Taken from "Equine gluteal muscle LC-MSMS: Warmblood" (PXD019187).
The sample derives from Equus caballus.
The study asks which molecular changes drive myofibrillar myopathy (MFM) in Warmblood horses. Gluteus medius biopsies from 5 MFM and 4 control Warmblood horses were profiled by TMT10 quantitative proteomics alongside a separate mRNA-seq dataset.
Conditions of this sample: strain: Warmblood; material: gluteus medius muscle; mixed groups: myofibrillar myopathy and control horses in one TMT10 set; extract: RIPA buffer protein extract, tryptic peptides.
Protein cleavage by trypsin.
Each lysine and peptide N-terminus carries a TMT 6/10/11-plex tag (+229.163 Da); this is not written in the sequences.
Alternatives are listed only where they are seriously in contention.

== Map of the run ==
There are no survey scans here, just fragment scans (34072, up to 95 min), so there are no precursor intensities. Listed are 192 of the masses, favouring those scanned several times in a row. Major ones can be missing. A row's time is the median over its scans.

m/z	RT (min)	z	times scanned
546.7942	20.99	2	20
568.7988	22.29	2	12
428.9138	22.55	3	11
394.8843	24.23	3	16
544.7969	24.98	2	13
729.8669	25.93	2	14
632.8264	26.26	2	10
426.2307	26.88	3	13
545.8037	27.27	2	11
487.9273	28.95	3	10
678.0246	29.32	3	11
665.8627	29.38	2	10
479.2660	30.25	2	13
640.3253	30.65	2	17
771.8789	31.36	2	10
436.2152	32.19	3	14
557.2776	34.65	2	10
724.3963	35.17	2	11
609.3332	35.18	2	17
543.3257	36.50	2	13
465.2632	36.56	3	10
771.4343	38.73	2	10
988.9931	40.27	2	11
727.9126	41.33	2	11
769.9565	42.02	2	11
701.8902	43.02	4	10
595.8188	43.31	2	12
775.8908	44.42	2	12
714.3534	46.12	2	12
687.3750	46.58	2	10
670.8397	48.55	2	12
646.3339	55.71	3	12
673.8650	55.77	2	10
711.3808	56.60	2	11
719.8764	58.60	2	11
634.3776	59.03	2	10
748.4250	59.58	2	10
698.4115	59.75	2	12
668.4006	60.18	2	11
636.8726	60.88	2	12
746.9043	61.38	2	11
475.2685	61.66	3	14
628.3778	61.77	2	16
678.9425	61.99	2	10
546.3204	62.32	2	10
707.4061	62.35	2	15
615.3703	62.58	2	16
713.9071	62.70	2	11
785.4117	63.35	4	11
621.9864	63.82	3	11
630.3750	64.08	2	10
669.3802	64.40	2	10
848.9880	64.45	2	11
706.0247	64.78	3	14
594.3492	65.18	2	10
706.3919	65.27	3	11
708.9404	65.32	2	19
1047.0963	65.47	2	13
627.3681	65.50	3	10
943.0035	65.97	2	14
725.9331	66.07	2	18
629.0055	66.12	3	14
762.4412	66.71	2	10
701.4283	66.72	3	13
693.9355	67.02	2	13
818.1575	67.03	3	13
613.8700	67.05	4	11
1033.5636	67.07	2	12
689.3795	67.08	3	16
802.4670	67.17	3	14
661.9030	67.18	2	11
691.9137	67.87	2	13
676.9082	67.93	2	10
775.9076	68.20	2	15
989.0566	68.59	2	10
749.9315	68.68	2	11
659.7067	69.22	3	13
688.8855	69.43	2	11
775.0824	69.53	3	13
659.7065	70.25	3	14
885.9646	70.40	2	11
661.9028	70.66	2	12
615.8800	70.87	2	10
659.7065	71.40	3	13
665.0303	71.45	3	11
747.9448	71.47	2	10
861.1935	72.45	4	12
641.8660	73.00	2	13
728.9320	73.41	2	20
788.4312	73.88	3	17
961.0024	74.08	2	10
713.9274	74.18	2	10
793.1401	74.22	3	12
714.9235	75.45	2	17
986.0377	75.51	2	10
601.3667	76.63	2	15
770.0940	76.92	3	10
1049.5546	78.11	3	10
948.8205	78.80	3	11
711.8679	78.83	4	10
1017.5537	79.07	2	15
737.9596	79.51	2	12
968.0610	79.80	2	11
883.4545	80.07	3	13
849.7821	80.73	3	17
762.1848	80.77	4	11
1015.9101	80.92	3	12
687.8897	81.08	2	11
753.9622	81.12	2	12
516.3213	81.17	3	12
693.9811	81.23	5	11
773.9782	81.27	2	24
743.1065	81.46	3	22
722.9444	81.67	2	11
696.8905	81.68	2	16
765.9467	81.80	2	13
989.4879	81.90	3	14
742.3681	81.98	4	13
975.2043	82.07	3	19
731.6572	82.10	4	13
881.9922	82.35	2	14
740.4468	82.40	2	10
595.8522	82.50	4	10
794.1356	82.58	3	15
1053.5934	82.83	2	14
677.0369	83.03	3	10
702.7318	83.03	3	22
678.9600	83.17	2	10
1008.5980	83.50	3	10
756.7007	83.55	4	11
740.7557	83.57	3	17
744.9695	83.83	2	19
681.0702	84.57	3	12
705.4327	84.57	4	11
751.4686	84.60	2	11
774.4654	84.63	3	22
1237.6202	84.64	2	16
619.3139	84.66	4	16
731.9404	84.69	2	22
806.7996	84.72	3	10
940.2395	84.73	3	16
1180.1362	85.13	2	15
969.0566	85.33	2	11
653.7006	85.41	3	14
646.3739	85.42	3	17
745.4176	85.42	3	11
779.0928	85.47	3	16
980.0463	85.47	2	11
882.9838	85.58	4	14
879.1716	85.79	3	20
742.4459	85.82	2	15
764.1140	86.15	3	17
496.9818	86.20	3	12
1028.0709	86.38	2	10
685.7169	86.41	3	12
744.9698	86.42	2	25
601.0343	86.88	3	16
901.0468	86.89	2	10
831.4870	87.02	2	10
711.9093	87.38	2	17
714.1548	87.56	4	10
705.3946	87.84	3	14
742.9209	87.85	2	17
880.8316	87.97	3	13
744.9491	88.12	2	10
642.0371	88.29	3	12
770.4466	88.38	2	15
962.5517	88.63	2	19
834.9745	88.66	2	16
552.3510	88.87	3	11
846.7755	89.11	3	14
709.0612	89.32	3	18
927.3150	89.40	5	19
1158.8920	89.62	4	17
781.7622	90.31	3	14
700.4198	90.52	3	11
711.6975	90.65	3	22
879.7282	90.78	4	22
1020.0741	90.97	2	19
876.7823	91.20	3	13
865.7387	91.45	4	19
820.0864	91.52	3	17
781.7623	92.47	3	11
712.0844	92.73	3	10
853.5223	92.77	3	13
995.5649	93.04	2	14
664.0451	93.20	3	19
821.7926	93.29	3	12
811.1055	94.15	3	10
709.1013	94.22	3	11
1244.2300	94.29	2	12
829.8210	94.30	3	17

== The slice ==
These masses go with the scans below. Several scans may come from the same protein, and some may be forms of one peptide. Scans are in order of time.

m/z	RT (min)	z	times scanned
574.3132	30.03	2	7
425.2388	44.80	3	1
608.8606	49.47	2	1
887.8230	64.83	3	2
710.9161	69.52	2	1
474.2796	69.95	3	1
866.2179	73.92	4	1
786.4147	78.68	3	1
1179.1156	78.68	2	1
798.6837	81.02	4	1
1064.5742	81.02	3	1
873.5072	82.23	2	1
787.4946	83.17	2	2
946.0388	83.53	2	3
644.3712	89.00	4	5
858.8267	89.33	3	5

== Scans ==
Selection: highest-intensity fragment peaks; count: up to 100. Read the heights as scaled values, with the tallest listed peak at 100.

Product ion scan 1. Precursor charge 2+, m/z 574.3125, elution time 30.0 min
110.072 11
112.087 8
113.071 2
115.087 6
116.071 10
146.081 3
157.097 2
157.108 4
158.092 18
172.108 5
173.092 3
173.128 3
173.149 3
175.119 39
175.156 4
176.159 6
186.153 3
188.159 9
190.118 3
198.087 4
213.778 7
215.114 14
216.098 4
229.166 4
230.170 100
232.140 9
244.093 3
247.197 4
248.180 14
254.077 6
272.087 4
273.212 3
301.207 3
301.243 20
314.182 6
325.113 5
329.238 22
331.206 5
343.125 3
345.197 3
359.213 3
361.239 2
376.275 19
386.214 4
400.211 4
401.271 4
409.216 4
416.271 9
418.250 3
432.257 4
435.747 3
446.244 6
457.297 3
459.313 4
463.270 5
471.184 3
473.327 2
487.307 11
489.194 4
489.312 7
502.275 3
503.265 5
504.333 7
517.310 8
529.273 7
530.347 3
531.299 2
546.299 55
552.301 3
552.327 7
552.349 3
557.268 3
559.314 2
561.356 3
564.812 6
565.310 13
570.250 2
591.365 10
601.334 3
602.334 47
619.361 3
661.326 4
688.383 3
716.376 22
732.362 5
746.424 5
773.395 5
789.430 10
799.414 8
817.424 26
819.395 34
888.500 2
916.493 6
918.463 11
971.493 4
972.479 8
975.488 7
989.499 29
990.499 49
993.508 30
Explained peaks: 112.087 = R-NH3 immonium; 157.097 = int(VG); 157.108 = y1-H2O; 158.092 = y1-NH3; 175.119 = y1; 198.087 = int(NT-H2O); 215.114 = y2-NH3; 216.098 = int(NT); 230.170 = tag ion; 232.140 = y2; 301.243 = a1; 314.182 = y3-NH3; 329.238 = b1; 331.206 = y3; 416.271 = b2; 432.257 = y4; 459.313 = a3; 487.307 = b3; 529.273 = y5-NH3; 546.299 = y5; 565.310 = precursor-H2O++; 602.334 = b4; 661.326 = y6; 688.383 = a5; 716.376 = b5; 732.362 = y7; 789.430 = a6; 799.414 = b6-H2O; 817.424 = b6; 819.395 = y8; 888.500 = a7; 916.493 = b7
Match: VSADNTVGR, almost certain

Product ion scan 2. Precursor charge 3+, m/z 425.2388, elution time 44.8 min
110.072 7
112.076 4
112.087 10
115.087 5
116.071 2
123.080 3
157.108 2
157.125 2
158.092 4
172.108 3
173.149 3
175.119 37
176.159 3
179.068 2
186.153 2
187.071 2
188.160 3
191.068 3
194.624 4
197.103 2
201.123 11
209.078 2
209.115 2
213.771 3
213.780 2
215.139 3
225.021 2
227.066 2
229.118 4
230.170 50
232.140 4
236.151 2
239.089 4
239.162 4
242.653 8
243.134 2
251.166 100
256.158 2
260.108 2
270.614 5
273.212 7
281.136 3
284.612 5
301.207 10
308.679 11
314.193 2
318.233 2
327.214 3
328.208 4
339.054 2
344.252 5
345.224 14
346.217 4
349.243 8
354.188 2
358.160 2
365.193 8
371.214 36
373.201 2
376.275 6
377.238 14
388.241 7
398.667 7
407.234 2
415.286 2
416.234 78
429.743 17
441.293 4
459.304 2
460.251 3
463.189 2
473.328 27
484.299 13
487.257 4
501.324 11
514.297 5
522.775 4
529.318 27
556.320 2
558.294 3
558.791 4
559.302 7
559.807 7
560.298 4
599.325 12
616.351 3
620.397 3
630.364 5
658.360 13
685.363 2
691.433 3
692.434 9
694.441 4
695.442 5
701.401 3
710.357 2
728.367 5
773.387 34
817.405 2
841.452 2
Explained peaks: 112.087 = R-NH3 immonium; 157.108 = y1-H2O; 158.092 = y1-NH3; 175.119 = y1; 194.624 = y3++; 201.123 = int(DL-CO); 215.139 = int(LE-CO); 229.118 = int(DL); 230.170 = tag ion; 242.653 = y4-NH3++; 243.134 = int(LE); 251.166 = y4++; 273.212 = a1; 301.207 = b1; 308.679 = y5++; 314.193 = y2-NH3; 327.214 = int(LGR); 358.160 = int(DLE); 371.214 = y3-NH3; 373.201 = y6++; 388.241 = y3; 416.234 = b2; 429.743 = y7++; 484.299 = y4-NH3; 487.257 = y8++; 501.324 = y4; 529.318 = b3; 599.325 = y5-NH3; 616.351 = y5; 630.364 = a4; 658.360 = b4; 728.367 = y6-NH3; 773.387 = b5; 841.452 = y7-NH3
Match: ADLEDLGRR, almost certain

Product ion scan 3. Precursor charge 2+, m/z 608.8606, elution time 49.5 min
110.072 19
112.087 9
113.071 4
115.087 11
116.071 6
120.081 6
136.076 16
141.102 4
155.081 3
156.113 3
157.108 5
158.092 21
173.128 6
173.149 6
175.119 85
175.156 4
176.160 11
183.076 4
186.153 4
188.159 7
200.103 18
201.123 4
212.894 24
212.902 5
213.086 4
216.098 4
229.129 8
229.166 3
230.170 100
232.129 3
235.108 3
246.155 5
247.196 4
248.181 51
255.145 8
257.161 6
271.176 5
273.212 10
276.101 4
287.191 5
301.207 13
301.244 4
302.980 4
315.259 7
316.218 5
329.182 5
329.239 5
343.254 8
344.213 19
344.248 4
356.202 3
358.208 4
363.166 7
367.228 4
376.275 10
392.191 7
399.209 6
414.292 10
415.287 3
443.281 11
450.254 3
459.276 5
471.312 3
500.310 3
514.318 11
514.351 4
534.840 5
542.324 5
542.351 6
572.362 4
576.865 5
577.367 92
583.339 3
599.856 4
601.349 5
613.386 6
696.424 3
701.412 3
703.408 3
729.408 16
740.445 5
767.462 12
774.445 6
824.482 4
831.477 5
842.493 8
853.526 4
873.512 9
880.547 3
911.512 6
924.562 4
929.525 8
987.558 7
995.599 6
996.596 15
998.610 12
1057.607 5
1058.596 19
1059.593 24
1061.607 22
Explained peaks: 112.087 = R-NH3 immonium; 157.108 = y1-H2O; 158.092 = y1-NH3; 175.119 = y1; 230.170 = tag ion; 271.176 = y2-NH3; 316.218 = a1; 329.182 = int(SQL); 344.213 = b1; 358.208 = y3-NH3; 415.287 = a2; 443.281 = b2; 514.318 = b3; 583.339 = b4-H2O; 599.856 = precursor-H2O++; 601.349 = b4; 701.412 = a5; 703.408 = y6; 729.408 = b5; 774.445 = y7; 824.482 = b6-H2O; 842.493 = b6; 873.512 = y8; 911.512 = b7-H2O; 929.525 = b7
Match: NVASQLSIR, almost certain

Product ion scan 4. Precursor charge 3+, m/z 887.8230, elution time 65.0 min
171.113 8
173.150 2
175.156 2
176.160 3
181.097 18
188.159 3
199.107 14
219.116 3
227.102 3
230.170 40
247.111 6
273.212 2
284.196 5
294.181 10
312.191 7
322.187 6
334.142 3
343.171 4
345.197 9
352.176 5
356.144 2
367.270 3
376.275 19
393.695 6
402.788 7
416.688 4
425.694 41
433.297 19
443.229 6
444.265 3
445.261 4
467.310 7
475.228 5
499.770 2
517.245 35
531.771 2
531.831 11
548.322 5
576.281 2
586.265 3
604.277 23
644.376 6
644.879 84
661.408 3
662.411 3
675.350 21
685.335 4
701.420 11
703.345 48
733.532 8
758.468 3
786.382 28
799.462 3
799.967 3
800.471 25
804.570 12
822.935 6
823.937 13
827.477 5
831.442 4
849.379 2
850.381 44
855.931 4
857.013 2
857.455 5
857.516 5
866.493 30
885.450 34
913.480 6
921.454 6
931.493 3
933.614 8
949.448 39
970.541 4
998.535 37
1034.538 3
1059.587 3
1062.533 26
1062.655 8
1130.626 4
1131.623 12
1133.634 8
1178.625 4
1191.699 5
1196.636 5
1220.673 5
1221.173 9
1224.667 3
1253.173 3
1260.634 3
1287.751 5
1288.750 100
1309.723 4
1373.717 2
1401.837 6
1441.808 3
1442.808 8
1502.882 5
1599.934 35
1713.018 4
Explained peaks: 171.113 = int(PT-CO); 181.097 = int(PT-H2O); 199.107 = int(PT); 219.116 = int(VM(+15.99)-CO); 227.102 = int(PE); 230.170 = tag ion; 247.111 = int(VM(+15.99)); 294.181 = int(LPT-H2O); 312.191 = int(LPT); 334.142 = int(SVM(+15.99)); 345.197 = b1; 356.144 = int(PEE); 367.270 = y2++; 376.275 = y1; 402.788 = y3++; 467.310 = y4++; 517.245 = b3; 531.831 = y5++; 576.281 = a4; 586.265 = b4-H2O; 604.277 = b4; 644.879 = y7++; 675.350 = a5; 685.335 = b5-H2O; 701.420 = y8++; 703.345 = b5; 733.532 = y2; 786.382 = b6-CH4SO; 800.471 = y10++; 804.570 = y3; 850.381 = b6; 857.013 = y11++; 857.516 = y11++ isotope; 866.493 = precursor-CH4SO+++; 885.450 = b7-CH4SO; 913.480 = int(PEEEAK); 921.454 = a7; 933.614 = y4; 949.448 = b7; 998.535 = b8-CH4SO; 1034.538 = a8; 1062.533 = b8; 1062.655 = y5; 1130.626 = y16++; 1191.699 = y6; 1196.636 = b10-CH4SO; 1260.634 = b10; 1288.750 = y7; 1309.723 = b11-CH4SO; 1373.717 = b11; 1401.837 = y8; 1502.882 = y9; 1599.934 = y10; 1713.018 = y11
Match: DGDSVM(+15.99)VLPTIPEEEAKK, almost certain

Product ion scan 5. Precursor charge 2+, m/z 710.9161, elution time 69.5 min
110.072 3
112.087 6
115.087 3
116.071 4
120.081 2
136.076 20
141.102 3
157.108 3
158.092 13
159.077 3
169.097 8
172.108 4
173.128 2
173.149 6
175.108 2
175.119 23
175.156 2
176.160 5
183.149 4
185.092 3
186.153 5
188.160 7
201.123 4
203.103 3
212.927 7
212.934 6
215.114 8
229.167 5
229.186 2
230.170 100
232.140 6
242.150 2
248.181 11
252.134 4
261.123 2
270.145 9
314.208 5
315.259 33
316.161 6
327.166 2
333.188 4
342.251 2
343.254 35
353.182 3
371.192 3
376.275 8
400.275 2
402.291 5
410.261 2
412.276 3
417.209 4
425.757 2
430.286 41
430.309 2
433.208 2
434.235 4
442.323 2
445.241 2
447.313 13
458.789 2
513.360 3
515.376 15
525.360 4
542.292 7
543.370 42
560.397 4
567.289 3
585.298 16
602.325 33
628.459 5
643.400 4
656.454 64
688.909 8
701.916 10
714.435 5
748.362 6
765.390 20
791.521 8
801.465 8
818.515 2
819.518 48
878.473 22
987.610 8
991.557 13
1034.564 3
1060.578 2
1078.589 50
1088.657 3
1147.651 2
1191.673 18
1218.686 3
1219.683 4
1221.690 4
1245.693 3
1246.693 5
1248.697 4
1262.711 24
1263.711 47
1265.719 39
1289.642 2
Explained peaks: 112.087 = R-NH3 immonium; 136.076 = Y immonium; 141.102 = int(PA-CO); 157.108 = y1-H2O; 158.092 = y1-NH3; 159.077 = int(TG); 169.097 = int(PA); 173.128 = int(SI-CO); 175.108 = int(TT-CO); 175.119 = y1; 185.092 = int(TT-H2O); 201.123 = int(SI); 203.103 = int(TT); 215.114 = y2-NH3; 230.170 = tag ion; 232.140 = y2; 252.134 = int(PAT-H2O); 261.123 = int(YP); 270.145 = int(PAT); 314.208 = int(SIL); 315.259 = a1; 316.161 = y3-NH3; 333.188 = y3; 343.254 = b1; 371.192 = int(PATT); 402.291 = a2; 412.276 = b2-H2O; 417.209 = y4-NH3; 430.286 = b2; 433.208 = int(YPAT); 434.235 = y4; 515.376 = a3; 525.360 = b3-H2O; 543.370 = b3; 585.298 = y6-NH3; 602.325 = y6; 628.459 = a4; 656.454 = b4; 701.916 = precursor-H2O++; 748.362 = y7-NH3; 765.390 = y7; 791.521 = a5; 819.518 = b5; 878.473 = y8; 987.610 = b7; 991.557 = y9; 1060.578 = y10-H2O; 1078.589 = y10; 1088.657 = b8
Match: LSILYPATTGR, almost certain

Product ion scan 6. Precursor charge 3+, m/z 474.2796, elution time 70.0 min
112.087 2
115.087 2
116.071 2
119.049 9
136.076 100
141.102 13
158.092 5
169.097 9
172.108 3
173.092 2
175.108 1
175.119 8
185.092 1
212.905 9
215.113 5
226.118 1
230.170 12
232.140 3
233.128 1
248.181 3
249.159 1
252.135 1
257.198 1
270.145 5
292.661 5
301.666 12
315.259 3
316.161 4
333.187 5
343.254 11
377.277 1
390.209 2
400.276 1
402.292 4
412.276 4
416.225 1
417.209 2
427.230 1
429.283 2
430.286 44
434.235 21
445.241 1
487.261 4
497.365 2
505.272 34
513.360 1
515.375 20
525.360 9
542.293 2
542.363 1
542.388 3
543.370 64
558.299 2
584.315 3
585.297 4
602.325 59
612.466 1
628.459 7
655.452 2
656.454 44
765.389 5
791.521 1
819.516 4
Same neutral mass as scan 5, at another charge and at about the same time. Recurring here: that scan's b4, b5, y1, y2, y3, y4, y6 and y7.
Explained peaks: 112.087 = R-NH3 immonium; 136.076 = Y immonium; 141.102 = int(PA-CO); 158.092 = y1-NH3; 169.097 = int(PA); 173.092 = int(AT); 175.119 = y1; 215.113 = y2-NH3; 230.170 = tag ion; 232.140 = y2; 252.135 = int(PAT-H2O); 270.145 = int(PAT); 292.661 = y6-H2O++; 301.666 = y6++; 315.259 = a1; 316.161 = y3-NH3; 333.187 = y3; 343.254 = b1; 402.292 = a2; 412.276 = b2-H2O; 416.225 = y4-H2O; 417.209 = y4-NH3; 430.286 = b2; 434.235 = y4; 445.241 = int(LYPA); 487.261 = y5-H2O; 505.272 = y5; 515.375 = a3; 525.360 = b3-H2O; 543.370 = b3; 584.315 = y6-H2O; 585.297 = y6-NH3; 602.325 = y6; 628.459 = a4; 656.454 = b4; 765.389 = y7; 791.521 = a5; 819.516 = b5
Match: LSILYPATTGR, almost certain

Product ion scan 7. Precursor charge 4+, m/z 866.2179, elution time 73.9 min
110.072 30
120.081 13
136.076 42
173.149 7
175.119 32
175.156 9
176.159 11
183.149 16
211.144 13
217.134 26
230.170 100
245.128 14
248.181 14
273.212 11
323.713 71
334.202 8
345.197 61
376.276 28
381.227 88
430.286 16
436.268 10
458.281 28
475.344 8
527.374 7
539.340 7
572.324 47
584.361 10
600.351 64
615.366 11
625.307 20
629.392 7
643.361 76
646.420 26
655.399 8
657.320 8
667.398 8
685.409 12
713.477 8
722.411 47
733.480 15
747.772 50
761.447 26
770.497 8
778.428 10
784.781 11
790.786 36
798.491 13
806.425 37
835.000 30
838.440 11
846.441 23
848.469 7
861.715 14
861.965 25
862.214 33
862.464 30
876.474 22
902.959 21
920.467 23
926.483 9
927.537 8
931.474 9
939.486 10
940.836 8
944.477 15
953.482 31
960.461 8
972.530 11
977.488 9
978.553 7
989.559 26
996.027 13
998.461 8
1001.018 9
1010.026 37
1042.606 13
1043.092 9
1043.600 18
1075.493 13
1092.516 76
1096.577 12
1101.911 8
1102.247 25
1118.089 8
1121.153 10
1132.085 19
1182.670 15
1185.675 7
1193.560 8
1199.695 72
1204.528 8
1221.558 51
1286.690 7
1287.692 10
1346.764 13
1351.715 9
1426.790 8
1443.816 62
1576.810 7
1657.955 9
Explained peaks: 120.081 = F immonium; 136.076 = Y immonium; 175.119 = y1; 183.149 = int(LP-CO); 211.144 = int(LP); 217.134 = int(PF-CO); 230.170 = tag ion; 245.128 = int(PF); 323.713 = y3++; 345.197 = b1; 381.227 = y4++; 430.286 = a2; 458.281 = b2; 572.324 = b3; 584.361 = int(EPK); 600.351 = y8++; 615.366 = a4; 629.392 = y3-NH3; 643.361 = b4; 646.420 = y3; 685.409 = int(PKET); 722.411 = y10++; 747.772 = y15+++; 761.447 = y4; 778.428 = a5; 790.786 = y16+++; 798.491 = int(PKETL); 806.425 = b5; 838.440 = b11++; 861.715 = precursor-H2O++++; 861.965 = precursor-NH3++++; 862.214 = precursor-NH3++++ isotope; 862.464 = precursor-NH3++++ 2nd isotope; 876.474 = y5; 902.959 = b12++; 920.467 = b6; 944.477 = b13-H2O++; 953.482 = b13++; 960.461 = b7-NH3; 972.530 = y6-NH3; 977.488 = b7; 989.559 = y6; 1001.018 = b14-H2O++; 1010.026 = b14++; 1075.493 = b8-NH3; 1092.516 = b8; 1096.577 = b23+++; 1121.153 = y15++; 1132.085 = b16++; 1182.670 = y8-NH3; 1185.675 = y16++; 1193.560 = a9; 1199.695 = y8; 1204.528 = b9-NH3; 1221.558 = b9; 1346.764 = y9; 1426.790 = y10-NH3; 1443.816 = y10; 1657.955 = y12
Match: DINAYNGDEPKETLPFPIIDDKNR, almost certain

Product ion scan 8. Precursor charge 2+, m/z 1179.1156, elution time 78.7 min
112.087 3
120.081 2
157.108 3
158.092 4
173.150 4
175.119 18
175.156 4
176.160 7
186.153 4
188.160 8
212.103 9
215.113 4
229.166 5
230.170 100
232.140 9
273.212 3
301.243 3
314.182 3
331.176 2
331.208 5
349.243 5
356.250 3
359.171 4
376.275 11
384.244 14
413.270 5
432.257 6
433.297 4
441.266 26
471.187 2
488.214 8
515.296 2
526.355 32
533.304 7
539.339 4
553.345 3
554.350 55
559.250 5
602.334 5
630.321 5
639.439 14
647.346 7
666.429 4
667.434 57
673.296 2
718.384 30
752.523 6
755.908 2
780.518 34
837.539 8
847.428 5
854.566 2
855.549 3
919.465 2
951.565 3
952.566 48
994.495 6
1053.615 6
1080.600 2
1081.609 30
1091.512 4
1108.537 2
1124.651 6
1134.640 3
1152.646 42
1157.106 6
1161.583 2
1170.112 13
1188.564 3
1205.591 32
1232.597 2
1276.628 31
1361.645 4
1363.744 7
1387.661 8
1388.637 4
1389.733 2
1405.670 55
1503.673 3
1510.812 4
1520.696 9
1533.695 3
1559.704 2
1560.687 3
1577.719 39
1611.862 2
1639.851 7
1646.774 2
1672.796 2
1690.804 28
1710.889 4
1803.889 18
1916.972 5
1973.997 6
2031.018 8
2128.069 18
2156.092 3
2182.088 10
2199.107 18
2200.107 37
Explained peaks: 112.087 = R-NH3 immonium; 120.081 = F immonium; 157.108 = y1-H2O; 158.092 = y1-NH3; 175.119 = y1; 212.103 = int(PN); 215.113 = y2-NH3; 230.170 = tag ion; 232.140 = y2; 314.182 = y3-NH3; 331.208 = y3; 356.250 = a2; 359.171 = int(PNF); 384.244 = b2; 413.270 = a3; 432.257 = y4; 441.266 = b3; 488.214 = int(PNFE); 515.296 = y5-H2O; 526.355 = a4; 533.304 = y5; 554.350 = b4; 559.250 = int(PNFEA); 630.321 = y6-NH3; 639.439 = a5; 647.346 = y6; 667.434 = b5; 673.296 = int(PNFEAN); 718.384 = y7; 752.523 = a6; 780.518 = b6; 837.539 = b7; 847.428 = y8; 952.566 = b8; 994.495 = y9; 1053.615 = a9; 1081.609 = b9; 1091.512 = y10-NH3; 1108.537 = y10; 1124.651 = a10; 1134.640 = b10-H2O; 1152.646 = b10; 1170.112 = precursor-H2O++; 1188.564 = y11-NH3; 1205.591 = y11; 1276.628 = y12; 1363.744 = b12; 1387.661 = y13-H2O; 1388.637 = y13-NH3; 1405.670 = y13; 1503.673 = y14-NH3; 1510.812 = b13; 1520.696 = y14; 1559.704 = y15-H2O; 1560.687 = y15-NH3; 1577.719 = y15; 1611.862 = a14; 1639.851 = b14; 1672.796 = y16-H2O; 1690.804 = y16; 1710.889 = b15; 1803.889 = y17; 1916.972 = y18; 1973.997 = y19; 2031.018 = y20
Match: PGGLLLGDEAPNFEANTTVGR, almost certain

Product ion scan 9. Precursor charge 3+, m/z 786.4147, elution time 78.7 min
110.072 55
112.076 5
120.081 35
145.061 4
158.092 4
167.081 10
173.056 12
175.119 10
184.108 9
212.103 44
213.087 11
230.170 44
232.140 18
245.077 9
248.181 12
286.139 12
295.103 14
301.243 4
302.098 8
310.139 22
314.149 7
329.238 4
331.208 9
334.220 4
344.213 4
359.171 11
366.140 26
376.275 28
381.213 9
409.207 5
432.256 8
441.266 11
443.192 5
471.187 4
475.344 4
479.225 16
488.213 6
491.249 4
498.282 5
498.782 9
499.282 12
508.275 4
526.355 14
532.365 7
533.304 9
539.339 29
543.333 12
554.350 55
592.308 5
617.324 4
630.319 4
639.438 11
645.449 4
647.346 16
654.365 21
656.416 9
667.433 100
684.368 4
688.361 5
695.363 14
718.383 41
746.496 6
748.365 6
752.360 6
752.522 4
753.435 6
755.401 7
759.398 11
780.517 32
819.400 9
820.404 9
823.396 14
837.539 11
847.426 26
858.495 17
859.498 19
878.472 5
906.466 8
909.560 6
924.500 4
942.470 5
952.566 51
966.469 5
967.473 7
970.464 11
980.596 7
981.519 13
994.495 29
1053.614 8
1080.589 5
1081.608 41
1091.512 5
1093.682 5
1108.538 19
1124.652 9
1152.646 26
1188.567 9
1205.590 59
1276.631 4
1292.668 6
Same neutral mass as scan 8, at another charge and at about the same time. The peaks in common include scan 8's y5, y6, y7, y8, y9, y10, y11 and y12.
Explained peaks: 120.081 = F immonium; 145.061 = int(GD-CO); 158.092 = y1-NH3; 173.056 = int(GD); 175.119 = y1; 184.108 = int(PN-CO); 212.103 = int(PN); 230.170 = tag ion; 232.140 = y2; 245.077 = int(DE); 286.139 = int(LGD); 302.098 = int(GDE); 331.208 = y3; 359.171 = int(PNF); 432.256 = y4; 441.266 = b3; 488.213 = int(PNFE); 526.355 = a4; 533.304 = y5; 554.350 = b4; 630.319 = y6-NH3; 639.438 = a5; 647.346 = y6; 667.433 = b5; 718.383 = y7; 752.522 = a6; 780.517 = b6; 837.539 = b7; 847.426 = y8; 952.566 = b8; 994.495 = y9; 1053.614 = a9; 1081.608 = b9; 1091.512 = y10-NH3; 1108.538 = y10; 1124.652 = a10; 1152.646 = b10; 1188.567 = y11-NH3; 1205.590 = y11; 1276.631 = y12
Match: PGGLLLGDEAPNFEANTTVGR, almost certain
Likely interfering peptide: NM(+15.99)WAAFPPDVGGNVDYK, charge 3, m/z 785.73; its peaks: 376.275 = y1; 491.249 = b2; 539.339 = y2; 654.365 = y3; 748.365 = b4; 753.435 = y4; 819.400 = b5; 924.500 = y6; 966.469 = b6; 981.519 = y7; 1080.589 = y8; 1292.668 = y10

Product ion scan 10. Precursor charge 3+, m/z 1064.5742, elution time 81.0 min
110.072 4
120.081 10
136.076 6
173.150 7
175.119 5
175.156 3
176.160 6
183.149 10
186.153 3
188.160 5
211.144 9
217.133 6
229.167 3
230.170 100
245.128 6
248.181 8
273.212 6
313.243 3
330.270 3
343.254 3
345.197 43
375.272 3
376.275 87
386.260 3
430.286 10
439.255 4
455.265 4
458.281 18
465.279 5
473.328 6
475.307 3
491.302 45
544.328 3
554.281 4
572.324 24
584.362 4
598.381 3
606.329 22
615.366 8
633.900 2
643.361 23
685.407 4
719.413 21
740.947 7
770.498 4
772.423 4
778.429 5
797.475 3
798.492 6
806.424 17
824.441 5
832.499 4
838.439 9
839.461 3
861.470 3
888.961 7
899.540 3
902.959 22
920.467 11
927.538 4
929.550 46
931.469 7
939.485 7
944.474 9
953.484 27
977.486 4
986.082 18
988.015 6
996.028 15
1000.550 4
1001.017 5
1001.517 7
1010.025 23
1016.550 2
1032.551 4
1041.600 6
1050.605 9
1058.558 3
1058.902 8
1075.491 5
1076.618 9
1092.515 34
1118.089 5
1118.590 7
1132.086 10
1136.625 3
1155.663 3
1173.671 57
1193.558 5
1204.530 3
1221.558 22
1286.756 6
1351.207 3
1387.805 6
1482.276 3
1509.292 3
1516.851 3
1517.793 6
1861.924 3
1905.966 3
Compared with scan 7, the neutral mass is about 270.14 Da lighter. The peaks in common include that scan's b7, b8, b9, b11++, b12++, b13++, b14++ and b16++. Shifted by that mass: that scan's y3 to 376.275 (y1 here), y4 to 491.302 (y2 here), y5 to 606.329 (y3 here), y6 to 719.413 (y4 here), y8 to 929.550 (y6 here).
Explained peaks: 120.081 = F immonium; 136.076 = Y immonium; 183.149 = int(LP-CO); 211.144 = int(LP); 217.133 = int(PF-CO); 230.170 = tag ion; 245.128 = int(PF); 345.197 = b1; 376.275 = y1; 430.286 = a2; 439.255 = int(PIID); 455.265 = int(LPFP); 458.281 = b2; 465.279 = y6++; 491.302 = y2; 544.328 = a3; 554.281 = int(PIIDD); 572.324 = b3; 584.362 = int(EPK); 606.329 = y3; 615.366 = a4; 643.361 = b4; 685.407 = int(PKET); 719.413 = y4; 778.429 = a5; 798.492 = int(PKETL); 806.424 = b5; 832.499 = y5; 838.439 = b11++; 902.959 = b12++; 920.467 = b6; 929.550 = y6; 944.474 = b13-H2O++; 953.484 = b13++; 977.486 = b7; 986.082 = y13++; 1001.017 = b14-H2O++; 1001.517 = b14-NH3++; 1010.025 = b14++; 1041.600 = y14-H2O++; 1050.605 = y14++; 1058.558 = b15++; 1058.902 = precursor-NH3+++; 1075.491 = b8-NH3; 1076.618 = y7; 1092.515 = b8; 1132.086 = b16++; 1136.625 = y16++; 1155.663 = y8-H2O; 1173.671 = y8; 1193.558 = a9; 1204.530 = b9-NH3; 1221.558 = b9; 1286.756 = y9; 1351.207 = b20++; 1387.805 = y10; 1516.851 = y11; 1905.966 = b13
Match: DINAYNGDEPKETLPFPIIDDK, almost certain

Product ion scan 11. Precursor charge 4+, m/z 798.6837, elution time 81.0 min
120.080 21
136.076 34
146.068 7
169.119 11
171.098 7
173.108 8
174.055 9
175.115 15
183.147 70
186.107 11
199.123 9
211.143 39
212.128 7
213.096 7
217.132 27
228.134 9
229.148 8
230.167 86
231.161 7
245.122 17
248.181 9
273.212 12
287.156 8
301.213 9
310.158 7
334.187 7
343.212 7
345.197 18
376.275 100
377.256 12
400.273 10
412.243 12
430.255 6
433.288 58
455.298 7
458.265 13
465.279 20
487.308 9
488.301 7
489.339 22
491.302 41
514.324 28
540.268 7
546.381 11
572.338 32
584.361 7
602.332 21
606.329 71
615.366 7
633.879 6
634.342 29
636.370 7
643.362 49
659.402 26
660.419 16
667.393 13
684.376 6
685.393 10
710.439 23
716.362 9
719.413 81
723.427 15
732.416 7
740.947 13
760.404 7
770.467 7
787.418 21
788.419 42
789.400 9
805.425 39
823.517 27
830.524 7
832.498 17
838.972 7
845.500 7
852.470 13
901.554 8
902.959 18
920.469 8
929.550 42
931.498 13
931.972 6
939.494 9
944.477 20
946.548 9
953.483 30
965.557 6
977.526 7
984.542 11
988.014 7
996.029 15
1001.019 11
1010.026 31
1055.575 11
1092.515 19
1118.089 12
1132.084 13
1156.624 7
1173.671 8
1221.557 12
The same neutral mass as scan 10, at another charge and at about the same time. Recurring here: that scan's y1, y2, y3, y4, y5, y6, y6++ and y8.
Explained peaks: 120.080 = F immonium; 136.076 = Y immonium; 345.197 = b1; 376.275 = y1; 465.279 = y6++; 491.302 = y2; 584.361 = int(EPK); 606.329 = y3; 615.366 = a4; 643.362 = b4; 685.393 = y10-H2O++; 719.413 = y4; 788.419 = b5-H2O; 789.400 = b5-NH3; 832.498 = y5; 902.959 = b12++; 920.469 = b6; 929.550 = y6; 944.477 = b13-H2O++; 953.483 = b13++; 1001.019 = b14-H2O++; 1010.026 = b14++; 1092.515 = b8; 1132.084 = b16++; 1173.671 = y8; 1221.557 = b9
Match: DINAYNGDEPKETLPFPIIDDK, almost certain

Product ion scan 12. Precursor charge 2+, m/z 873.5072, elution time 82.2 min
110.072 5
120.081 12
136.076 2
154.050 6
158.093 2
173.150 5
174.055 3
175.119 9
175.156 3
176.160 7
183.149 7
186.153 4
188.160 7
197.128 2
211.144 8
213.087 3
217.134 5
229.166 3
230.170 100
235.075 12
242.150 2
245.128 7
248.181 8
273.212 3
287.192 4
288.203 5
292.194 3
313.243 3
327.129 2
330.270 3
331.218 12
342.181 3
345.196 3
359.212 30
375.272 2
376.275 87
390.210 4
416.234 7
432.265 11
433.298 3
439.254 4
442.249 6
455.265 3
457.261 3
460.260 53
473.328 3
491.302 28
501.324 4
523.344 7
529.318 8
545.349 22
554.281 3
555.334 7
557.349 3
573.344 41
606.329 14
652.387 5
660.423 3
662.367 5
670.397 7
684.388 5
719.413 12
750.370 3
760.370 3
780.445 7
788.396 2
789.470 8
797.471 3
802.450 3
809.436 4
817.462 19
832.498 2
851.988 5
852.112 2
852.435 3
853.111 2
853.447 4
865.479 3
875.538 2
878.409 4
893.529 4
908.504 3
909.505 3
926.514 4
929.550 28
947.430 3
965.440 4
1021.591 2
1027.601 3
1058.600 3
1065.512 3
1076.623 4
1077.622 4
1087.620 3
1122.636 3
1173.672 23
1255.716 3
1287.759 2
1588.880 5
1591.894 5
Against scan 10, this peptide measures about 1445.70 Da lighter. The peaks in common include that scan's y1, y2, y3, y4, y5, y6, y7 and y8. Moved by the same mass: scan 10's b13 to 460.260 (b2 here).
Explained peaks: 120.081 = F immonium; 183.149 = int(LP-CO); 211.144 = int(LP); 217.134 = int(PF-CO); 230.170 = tag ion; 245.128 = int(PF); 331.218 = a1; 342.181 = int(PFP); 359.212 = b1; 376.275 = y1; 432.265 = a2; 439.254 = int(PIID); 442.249 = b2-H2O; 455.265 = int(LPFP); 460.260 = b2; 491.302 = y2; 545.349 = a3; 554.281 = int(PIIDD); 555.334 = b3-H2O; 573.344 = b3; 606.329 = y3; 652.387 = b4-H2O; 670.397 = b4; 719.413 = y4; 789.470 = a5; 817.462 = b5; 832.498 = y5; 929.550 = y6; 1027.601 = b7; 1058.600 = y7-H2O; 1076.623 = y7; 1077.622 = y7 isotope; 1173.672 = y8; 1255.716 = b9
Match: ETLPFPIIDDK, almost certain

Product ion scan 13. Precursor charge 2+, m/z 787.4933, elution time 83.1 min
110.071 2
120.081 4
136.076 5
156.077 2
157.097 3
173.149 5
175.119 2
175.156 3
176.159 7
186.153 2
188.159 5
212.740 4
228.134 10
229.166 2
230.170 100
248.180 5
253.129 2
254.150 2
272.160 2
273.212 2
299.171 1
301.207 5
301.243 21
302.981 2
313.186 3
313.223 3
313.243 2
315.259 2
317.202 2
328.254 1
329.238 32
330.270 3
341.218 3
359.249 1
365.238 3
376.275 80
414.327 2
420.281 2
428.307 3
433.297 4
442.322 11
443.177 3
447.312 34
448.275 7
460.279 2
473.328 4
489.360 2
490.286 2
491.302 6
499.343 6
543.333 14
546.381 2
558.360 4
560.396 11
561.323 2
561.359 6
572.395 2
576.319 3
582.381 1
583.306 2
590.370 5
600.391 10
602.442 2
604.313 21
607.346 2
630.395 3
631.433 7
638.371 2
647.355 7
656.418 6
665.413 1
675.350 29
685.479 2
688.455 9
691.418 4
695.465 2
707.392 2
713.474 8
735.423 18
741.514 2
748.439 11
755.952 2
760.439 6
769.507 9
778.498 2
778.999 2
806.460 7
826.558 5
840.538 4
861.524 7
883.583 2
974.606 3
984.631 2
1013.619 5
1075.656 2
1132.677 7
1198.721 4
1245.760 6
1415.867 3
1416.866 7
Explained peaks: 230.170 = tag ion; 254.150 = int(IGT-H2O); 272.160 = int(IGT); 301.243 = a1; 329.238 = b1; 359.249 = y1-NH3; 376.275 = y1; 414.327 = a2; 442.322 = b2; 491.302 = y2; 499.343 = b3; 572.395 = a4; 582.381 = b4-H2O; 590.370 = y3; 600.391 = b4; 685.479 = a5; 691.418 = y4; 695.465 = b5-H2O; 713.474 = b5; 748.439 = y5; 778.498 = precursor-H2O++; 778.999 = precursor-H2O++ isotope; 826.558 = b6; 861.524 = y6; 883.583 = b7; 974.606 = y7; 984.631 = b8; 1075.656 = y8; 1132.677 = y9; 1198.721 = b10; 1245.760 = y10
Match: VIGTLLGTVDK, almost certain

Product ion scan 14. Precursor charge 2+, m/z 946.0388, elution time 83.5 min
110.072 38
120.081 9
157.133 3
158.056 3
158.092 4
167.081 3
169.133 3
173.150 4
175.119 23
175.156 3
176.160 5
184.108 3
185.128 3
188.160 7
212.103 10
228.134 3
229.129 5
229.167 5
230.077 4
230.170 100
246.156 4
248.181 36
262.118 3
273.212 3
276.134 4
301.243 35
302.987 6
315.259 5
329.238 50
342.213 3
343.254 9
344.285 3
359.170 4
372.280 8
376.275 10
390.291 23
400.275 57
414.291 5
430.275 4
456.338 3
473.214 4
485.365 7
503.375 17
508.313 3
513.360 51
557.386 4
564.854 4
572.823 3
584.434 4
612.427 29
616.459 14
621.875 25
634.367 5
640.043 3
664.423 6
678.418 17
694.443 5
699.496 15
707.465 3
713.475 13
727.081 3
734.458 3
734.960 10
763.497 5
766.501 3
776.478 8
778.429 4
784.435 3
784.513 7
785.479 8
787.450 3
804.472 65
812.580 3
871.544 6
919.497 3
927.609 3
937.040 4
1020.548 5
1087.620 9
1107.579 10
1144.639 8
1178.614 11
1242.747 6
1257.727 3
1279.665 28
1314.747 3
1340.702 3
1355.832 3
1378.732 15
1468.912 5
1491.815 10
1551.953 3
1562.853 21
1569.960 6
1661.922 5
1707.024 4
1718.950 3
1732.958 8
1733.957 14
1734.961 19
Explained peaks: 120.081 = F immonium; 157.133 = int(AL-CO); 158.092 = y1-NH3; 175.119 = y1; 185.128 = int(AL); 228.134 = int(GIG); 229.129 = y2-NH3; 230.170 = tag ion; 246.156 = y2; 276.134 = int(GFA); 301.243 = a1; 329.238 = b1; 342.213 = y3-NH3; 372.280 = a2; 400.275 = b2; 430.275 = y4; 485.365 = a3; 513.360 = b3; 584.434 = a4; 612.427 = b4; 634.367 = y6; 713.475 = b5; 766.501 = b6-H2O; 784.513 = b6; 787.450 = y8-NH3; 804.472 = y8; 871.544 = b7; 919.497 = y9; 937.040 = precursor-H2O++; 1020.548 = y10; 1087.620 = b9; 1107.579 = y11; 1144.639 = b10; 1178.614 = y12; 1257.727 = b11; 1279.665 = y13; 1314.747 = b12; 1378.732 = y14; 1491.815 = y15; 1562.853 = y16
Match: VALVTASTDGIGFAIAR, almost certain

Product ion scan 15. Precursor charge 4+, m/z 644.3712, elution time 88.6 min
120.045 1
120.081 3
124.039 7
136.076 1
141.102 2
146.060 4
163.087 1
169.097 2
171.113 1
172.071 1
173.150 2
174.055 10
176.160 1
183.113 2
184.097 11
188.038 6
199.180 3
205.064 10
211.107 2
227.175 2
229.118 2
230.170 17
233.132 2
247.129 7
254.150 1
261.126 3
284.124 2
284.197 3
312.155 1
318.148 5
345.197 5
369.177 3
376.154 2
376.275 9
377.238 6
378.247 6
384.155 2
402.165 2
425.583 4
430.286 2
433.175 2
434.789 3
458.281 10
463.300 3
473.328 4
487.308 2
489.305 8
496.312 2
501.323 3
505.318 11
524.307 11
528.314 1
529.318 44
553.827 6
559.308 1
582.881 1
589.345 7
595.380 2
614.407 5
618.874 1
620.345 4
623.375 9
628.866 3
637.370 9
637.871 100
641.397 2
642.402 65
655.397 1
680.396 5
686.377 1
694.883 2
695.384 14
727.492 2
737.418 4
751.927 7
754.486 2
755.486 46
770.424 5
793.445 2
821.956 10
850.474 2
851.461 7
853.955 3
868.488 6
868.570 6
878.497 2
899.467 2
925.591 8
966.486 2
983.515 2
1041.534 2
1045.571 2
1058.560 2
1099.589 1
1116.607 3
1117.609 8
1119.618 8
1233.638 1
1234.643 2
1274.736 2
Explained peaks: 141.102 = int(PA-CO); 169.097 = int(PA); 171.113 = int(LG); 199.180 = int(IL-CO); 205.064 = int(GM(+15.99)); 227.175 = int(IL); 229.118 = int(LD); 230.170 = tag ion; 233.132 = int(M(+15.99)L-CO); 261.126 = int(M(+15.99)L); 284.124 = int(DPA); 284.197 = int(LLG); 318.148 = int(LGM(+15.99)); 345.197 = b1; 376.154 = int(M(+15.99)LD); 376.275 = y1; 425.583 = y7+++; 430.286 = a2; 433.175 = int(GM(+15.99)LD); 458.281 = b2; 487.308 = y2-H2O; 489.305 = y4++; 501.323 = a3; 505.318 = y2; 529.318 = b3; 553.827 = y5++; 589.345 = y6++; 614.407 = a4; 620.345 = y3; 628.866 = y7-H2O++; 637.871 = y7++; 642.402 = b4; 655.397 = int(PAEK); 686.377 = y8-H2O++; 695.384 = y8++; 727.492 = a5; 751.927 = y9++; 755.486 = b5; 770.424 = int(PAEKD); 821.956 = y11-CH4SO++; 853.955 = y11++; 868.570 = b6; 899.467 = int(PAEKDE); 925.591 = b7; 1274.736 = y7
Match: DLAILLGM(+15.99)LDPAEKDEK, almost certain

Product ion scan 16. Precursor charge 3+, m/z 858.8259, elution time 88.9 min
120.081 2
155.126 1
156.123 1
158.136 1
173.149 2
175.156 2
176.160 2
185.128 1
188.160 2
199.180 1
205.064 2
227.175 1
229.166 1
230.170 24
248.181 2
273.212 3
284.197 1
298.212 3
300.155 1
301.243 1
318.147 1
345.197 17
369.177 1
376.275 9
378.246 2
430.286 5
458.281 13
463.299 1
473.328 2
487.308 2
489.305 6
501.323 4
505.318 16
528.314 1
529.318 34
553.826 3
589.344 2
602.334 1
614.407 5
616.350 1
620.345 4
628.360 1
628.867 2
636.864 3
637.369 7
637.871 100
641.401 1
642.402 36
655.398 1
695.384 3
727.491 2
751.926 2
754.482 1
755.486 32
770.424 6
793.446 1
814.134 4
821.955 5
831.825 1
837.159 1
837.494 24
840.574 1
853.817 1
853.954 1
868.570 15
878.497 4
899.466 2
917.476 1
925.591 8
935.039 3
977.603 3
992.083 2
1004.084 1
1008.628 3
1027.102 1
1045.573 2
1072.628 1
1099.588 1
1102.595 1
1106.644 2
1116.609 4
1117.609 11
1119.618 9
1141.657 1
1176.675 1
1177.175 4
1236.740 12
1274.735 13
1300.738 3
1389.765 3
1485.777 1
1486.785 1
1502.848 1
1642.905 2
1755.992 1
Same neutral mass as scan 15, in a different charge state and at about the same time. Recurring here: that scan's y4++, y5++, y6++, y7, y7++, y8++, y9++ and y11++.
Explained peaks: 185.128 = int(LA); 199.180 = int(IL-CO); 205.064 = int(GM(+15.99)); 227.175 = int(IL); 230.170 = tag ion; 284.197 = int(LLG); 298.212 = int(LAI); 318.147 = int(LGM(+15.99)); 345.197 = b1; 376.275 = y1; 430.286 = a2; 458.281 = b2; 487.308 = y2-H2O; 489.305 = y4++; 501.323 = a3; 505.318 = y2; 529.318 = b3; 553.826 = y5++; 589.344 = y6++; 602.334 = y3-H2O; 614.407 = a4; 620.345 = y3; 628.867 = y7-H2O++; 637.871 = y7++; 642.402 = b4; 655.398 = int(PAEK); 695.384 = y8++; 727.491 = a5; 751.926 = y9++; 755.486 = b5; 770.424 = int(PAEKD); 821.955 = y11-CH4SO++; 837.494 = precursor-CH4SO+++; 840.574 = a6; 853.954 = y11++; 868.570 = b6; 899.466 = int(PAEKDE); 925.591 = b7; 977.603 = y4; 1008.628 = b8-CH4SO; 1072.628 = b8; 1106.644 = y5; 1236.740 = b10-CH4SO; 1274.735 = y7; 1300.738 = b10; 1389.765 = y8; 1502.848 = y9; 1642.905 = y11-CH4SO; 1755.992 = y12-CH4SO
Match: DLAILLGM(+15.99)LDPAEKDEK, almost certain

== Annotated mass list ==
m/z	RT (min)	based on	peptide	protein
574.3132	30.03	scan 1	VSADNTVGR	EIF3F
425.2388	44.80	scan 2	ADLEDLGRR	TSFM
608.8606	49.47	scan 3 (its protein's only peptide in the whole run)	NVASQLSIR	MRPL45 (rests on one peptide)
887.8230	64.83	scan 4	DGDSVM(+15.99)VLPTIPEEEAKK	PRDX6
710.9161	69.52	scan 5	LSILYPATTGR	PRDX6
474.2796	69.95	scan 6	LSILYPATTGR	PRDX6
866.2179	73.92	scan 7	DINAYNGDEPKETLPFPIIDDKNR	PRDX6
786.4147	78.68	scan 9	PGGLLLGDEAPNFEANTTVGR	PRDX6
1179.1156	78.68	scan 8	PGGLLLGDEAPNFEANTTVGR	PRDX6
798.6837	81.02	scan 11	DINAYNGDEPKETLPFPIIDDK	PRDX6
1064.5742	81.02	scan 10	DINAYNGDEPKETLPFPIIDDK	PRDX6
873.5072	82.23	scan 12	ETLPFPIIDDK	PRDX6
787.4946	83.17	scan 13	VIGTLLGTVDK	EIF3F
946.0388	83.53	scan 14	VALVTASTDGIGFAIAR	Dehydrogenase/reductase SDR family member 4 (A0A5F5PL32)
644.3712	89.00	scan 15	DLAILLGM(+15.99)LDPAEKDEK	PRDX6
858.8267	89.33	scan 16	DLAILLGM(+15.99)LDPAEKDEK	PRDX6

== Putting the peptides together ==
- Scans 1 and 13: 2 peptides of Eukaryotic translation initiation factor 3 subunit F (EIF3F, A0A3Q2HYU2). These scans cover residues 128-138 and 310-318 of its 369 residues.
- Scans 4, 5, 6, 7, 8, 9, 10, 11, 12, 15 and 16: 7 peptides of Peroxiredoxin-6 (PRDX6, F7AXI9). These scans cover residues 2-22, 94-134, 154-164 and 192-209 of its 233 residues.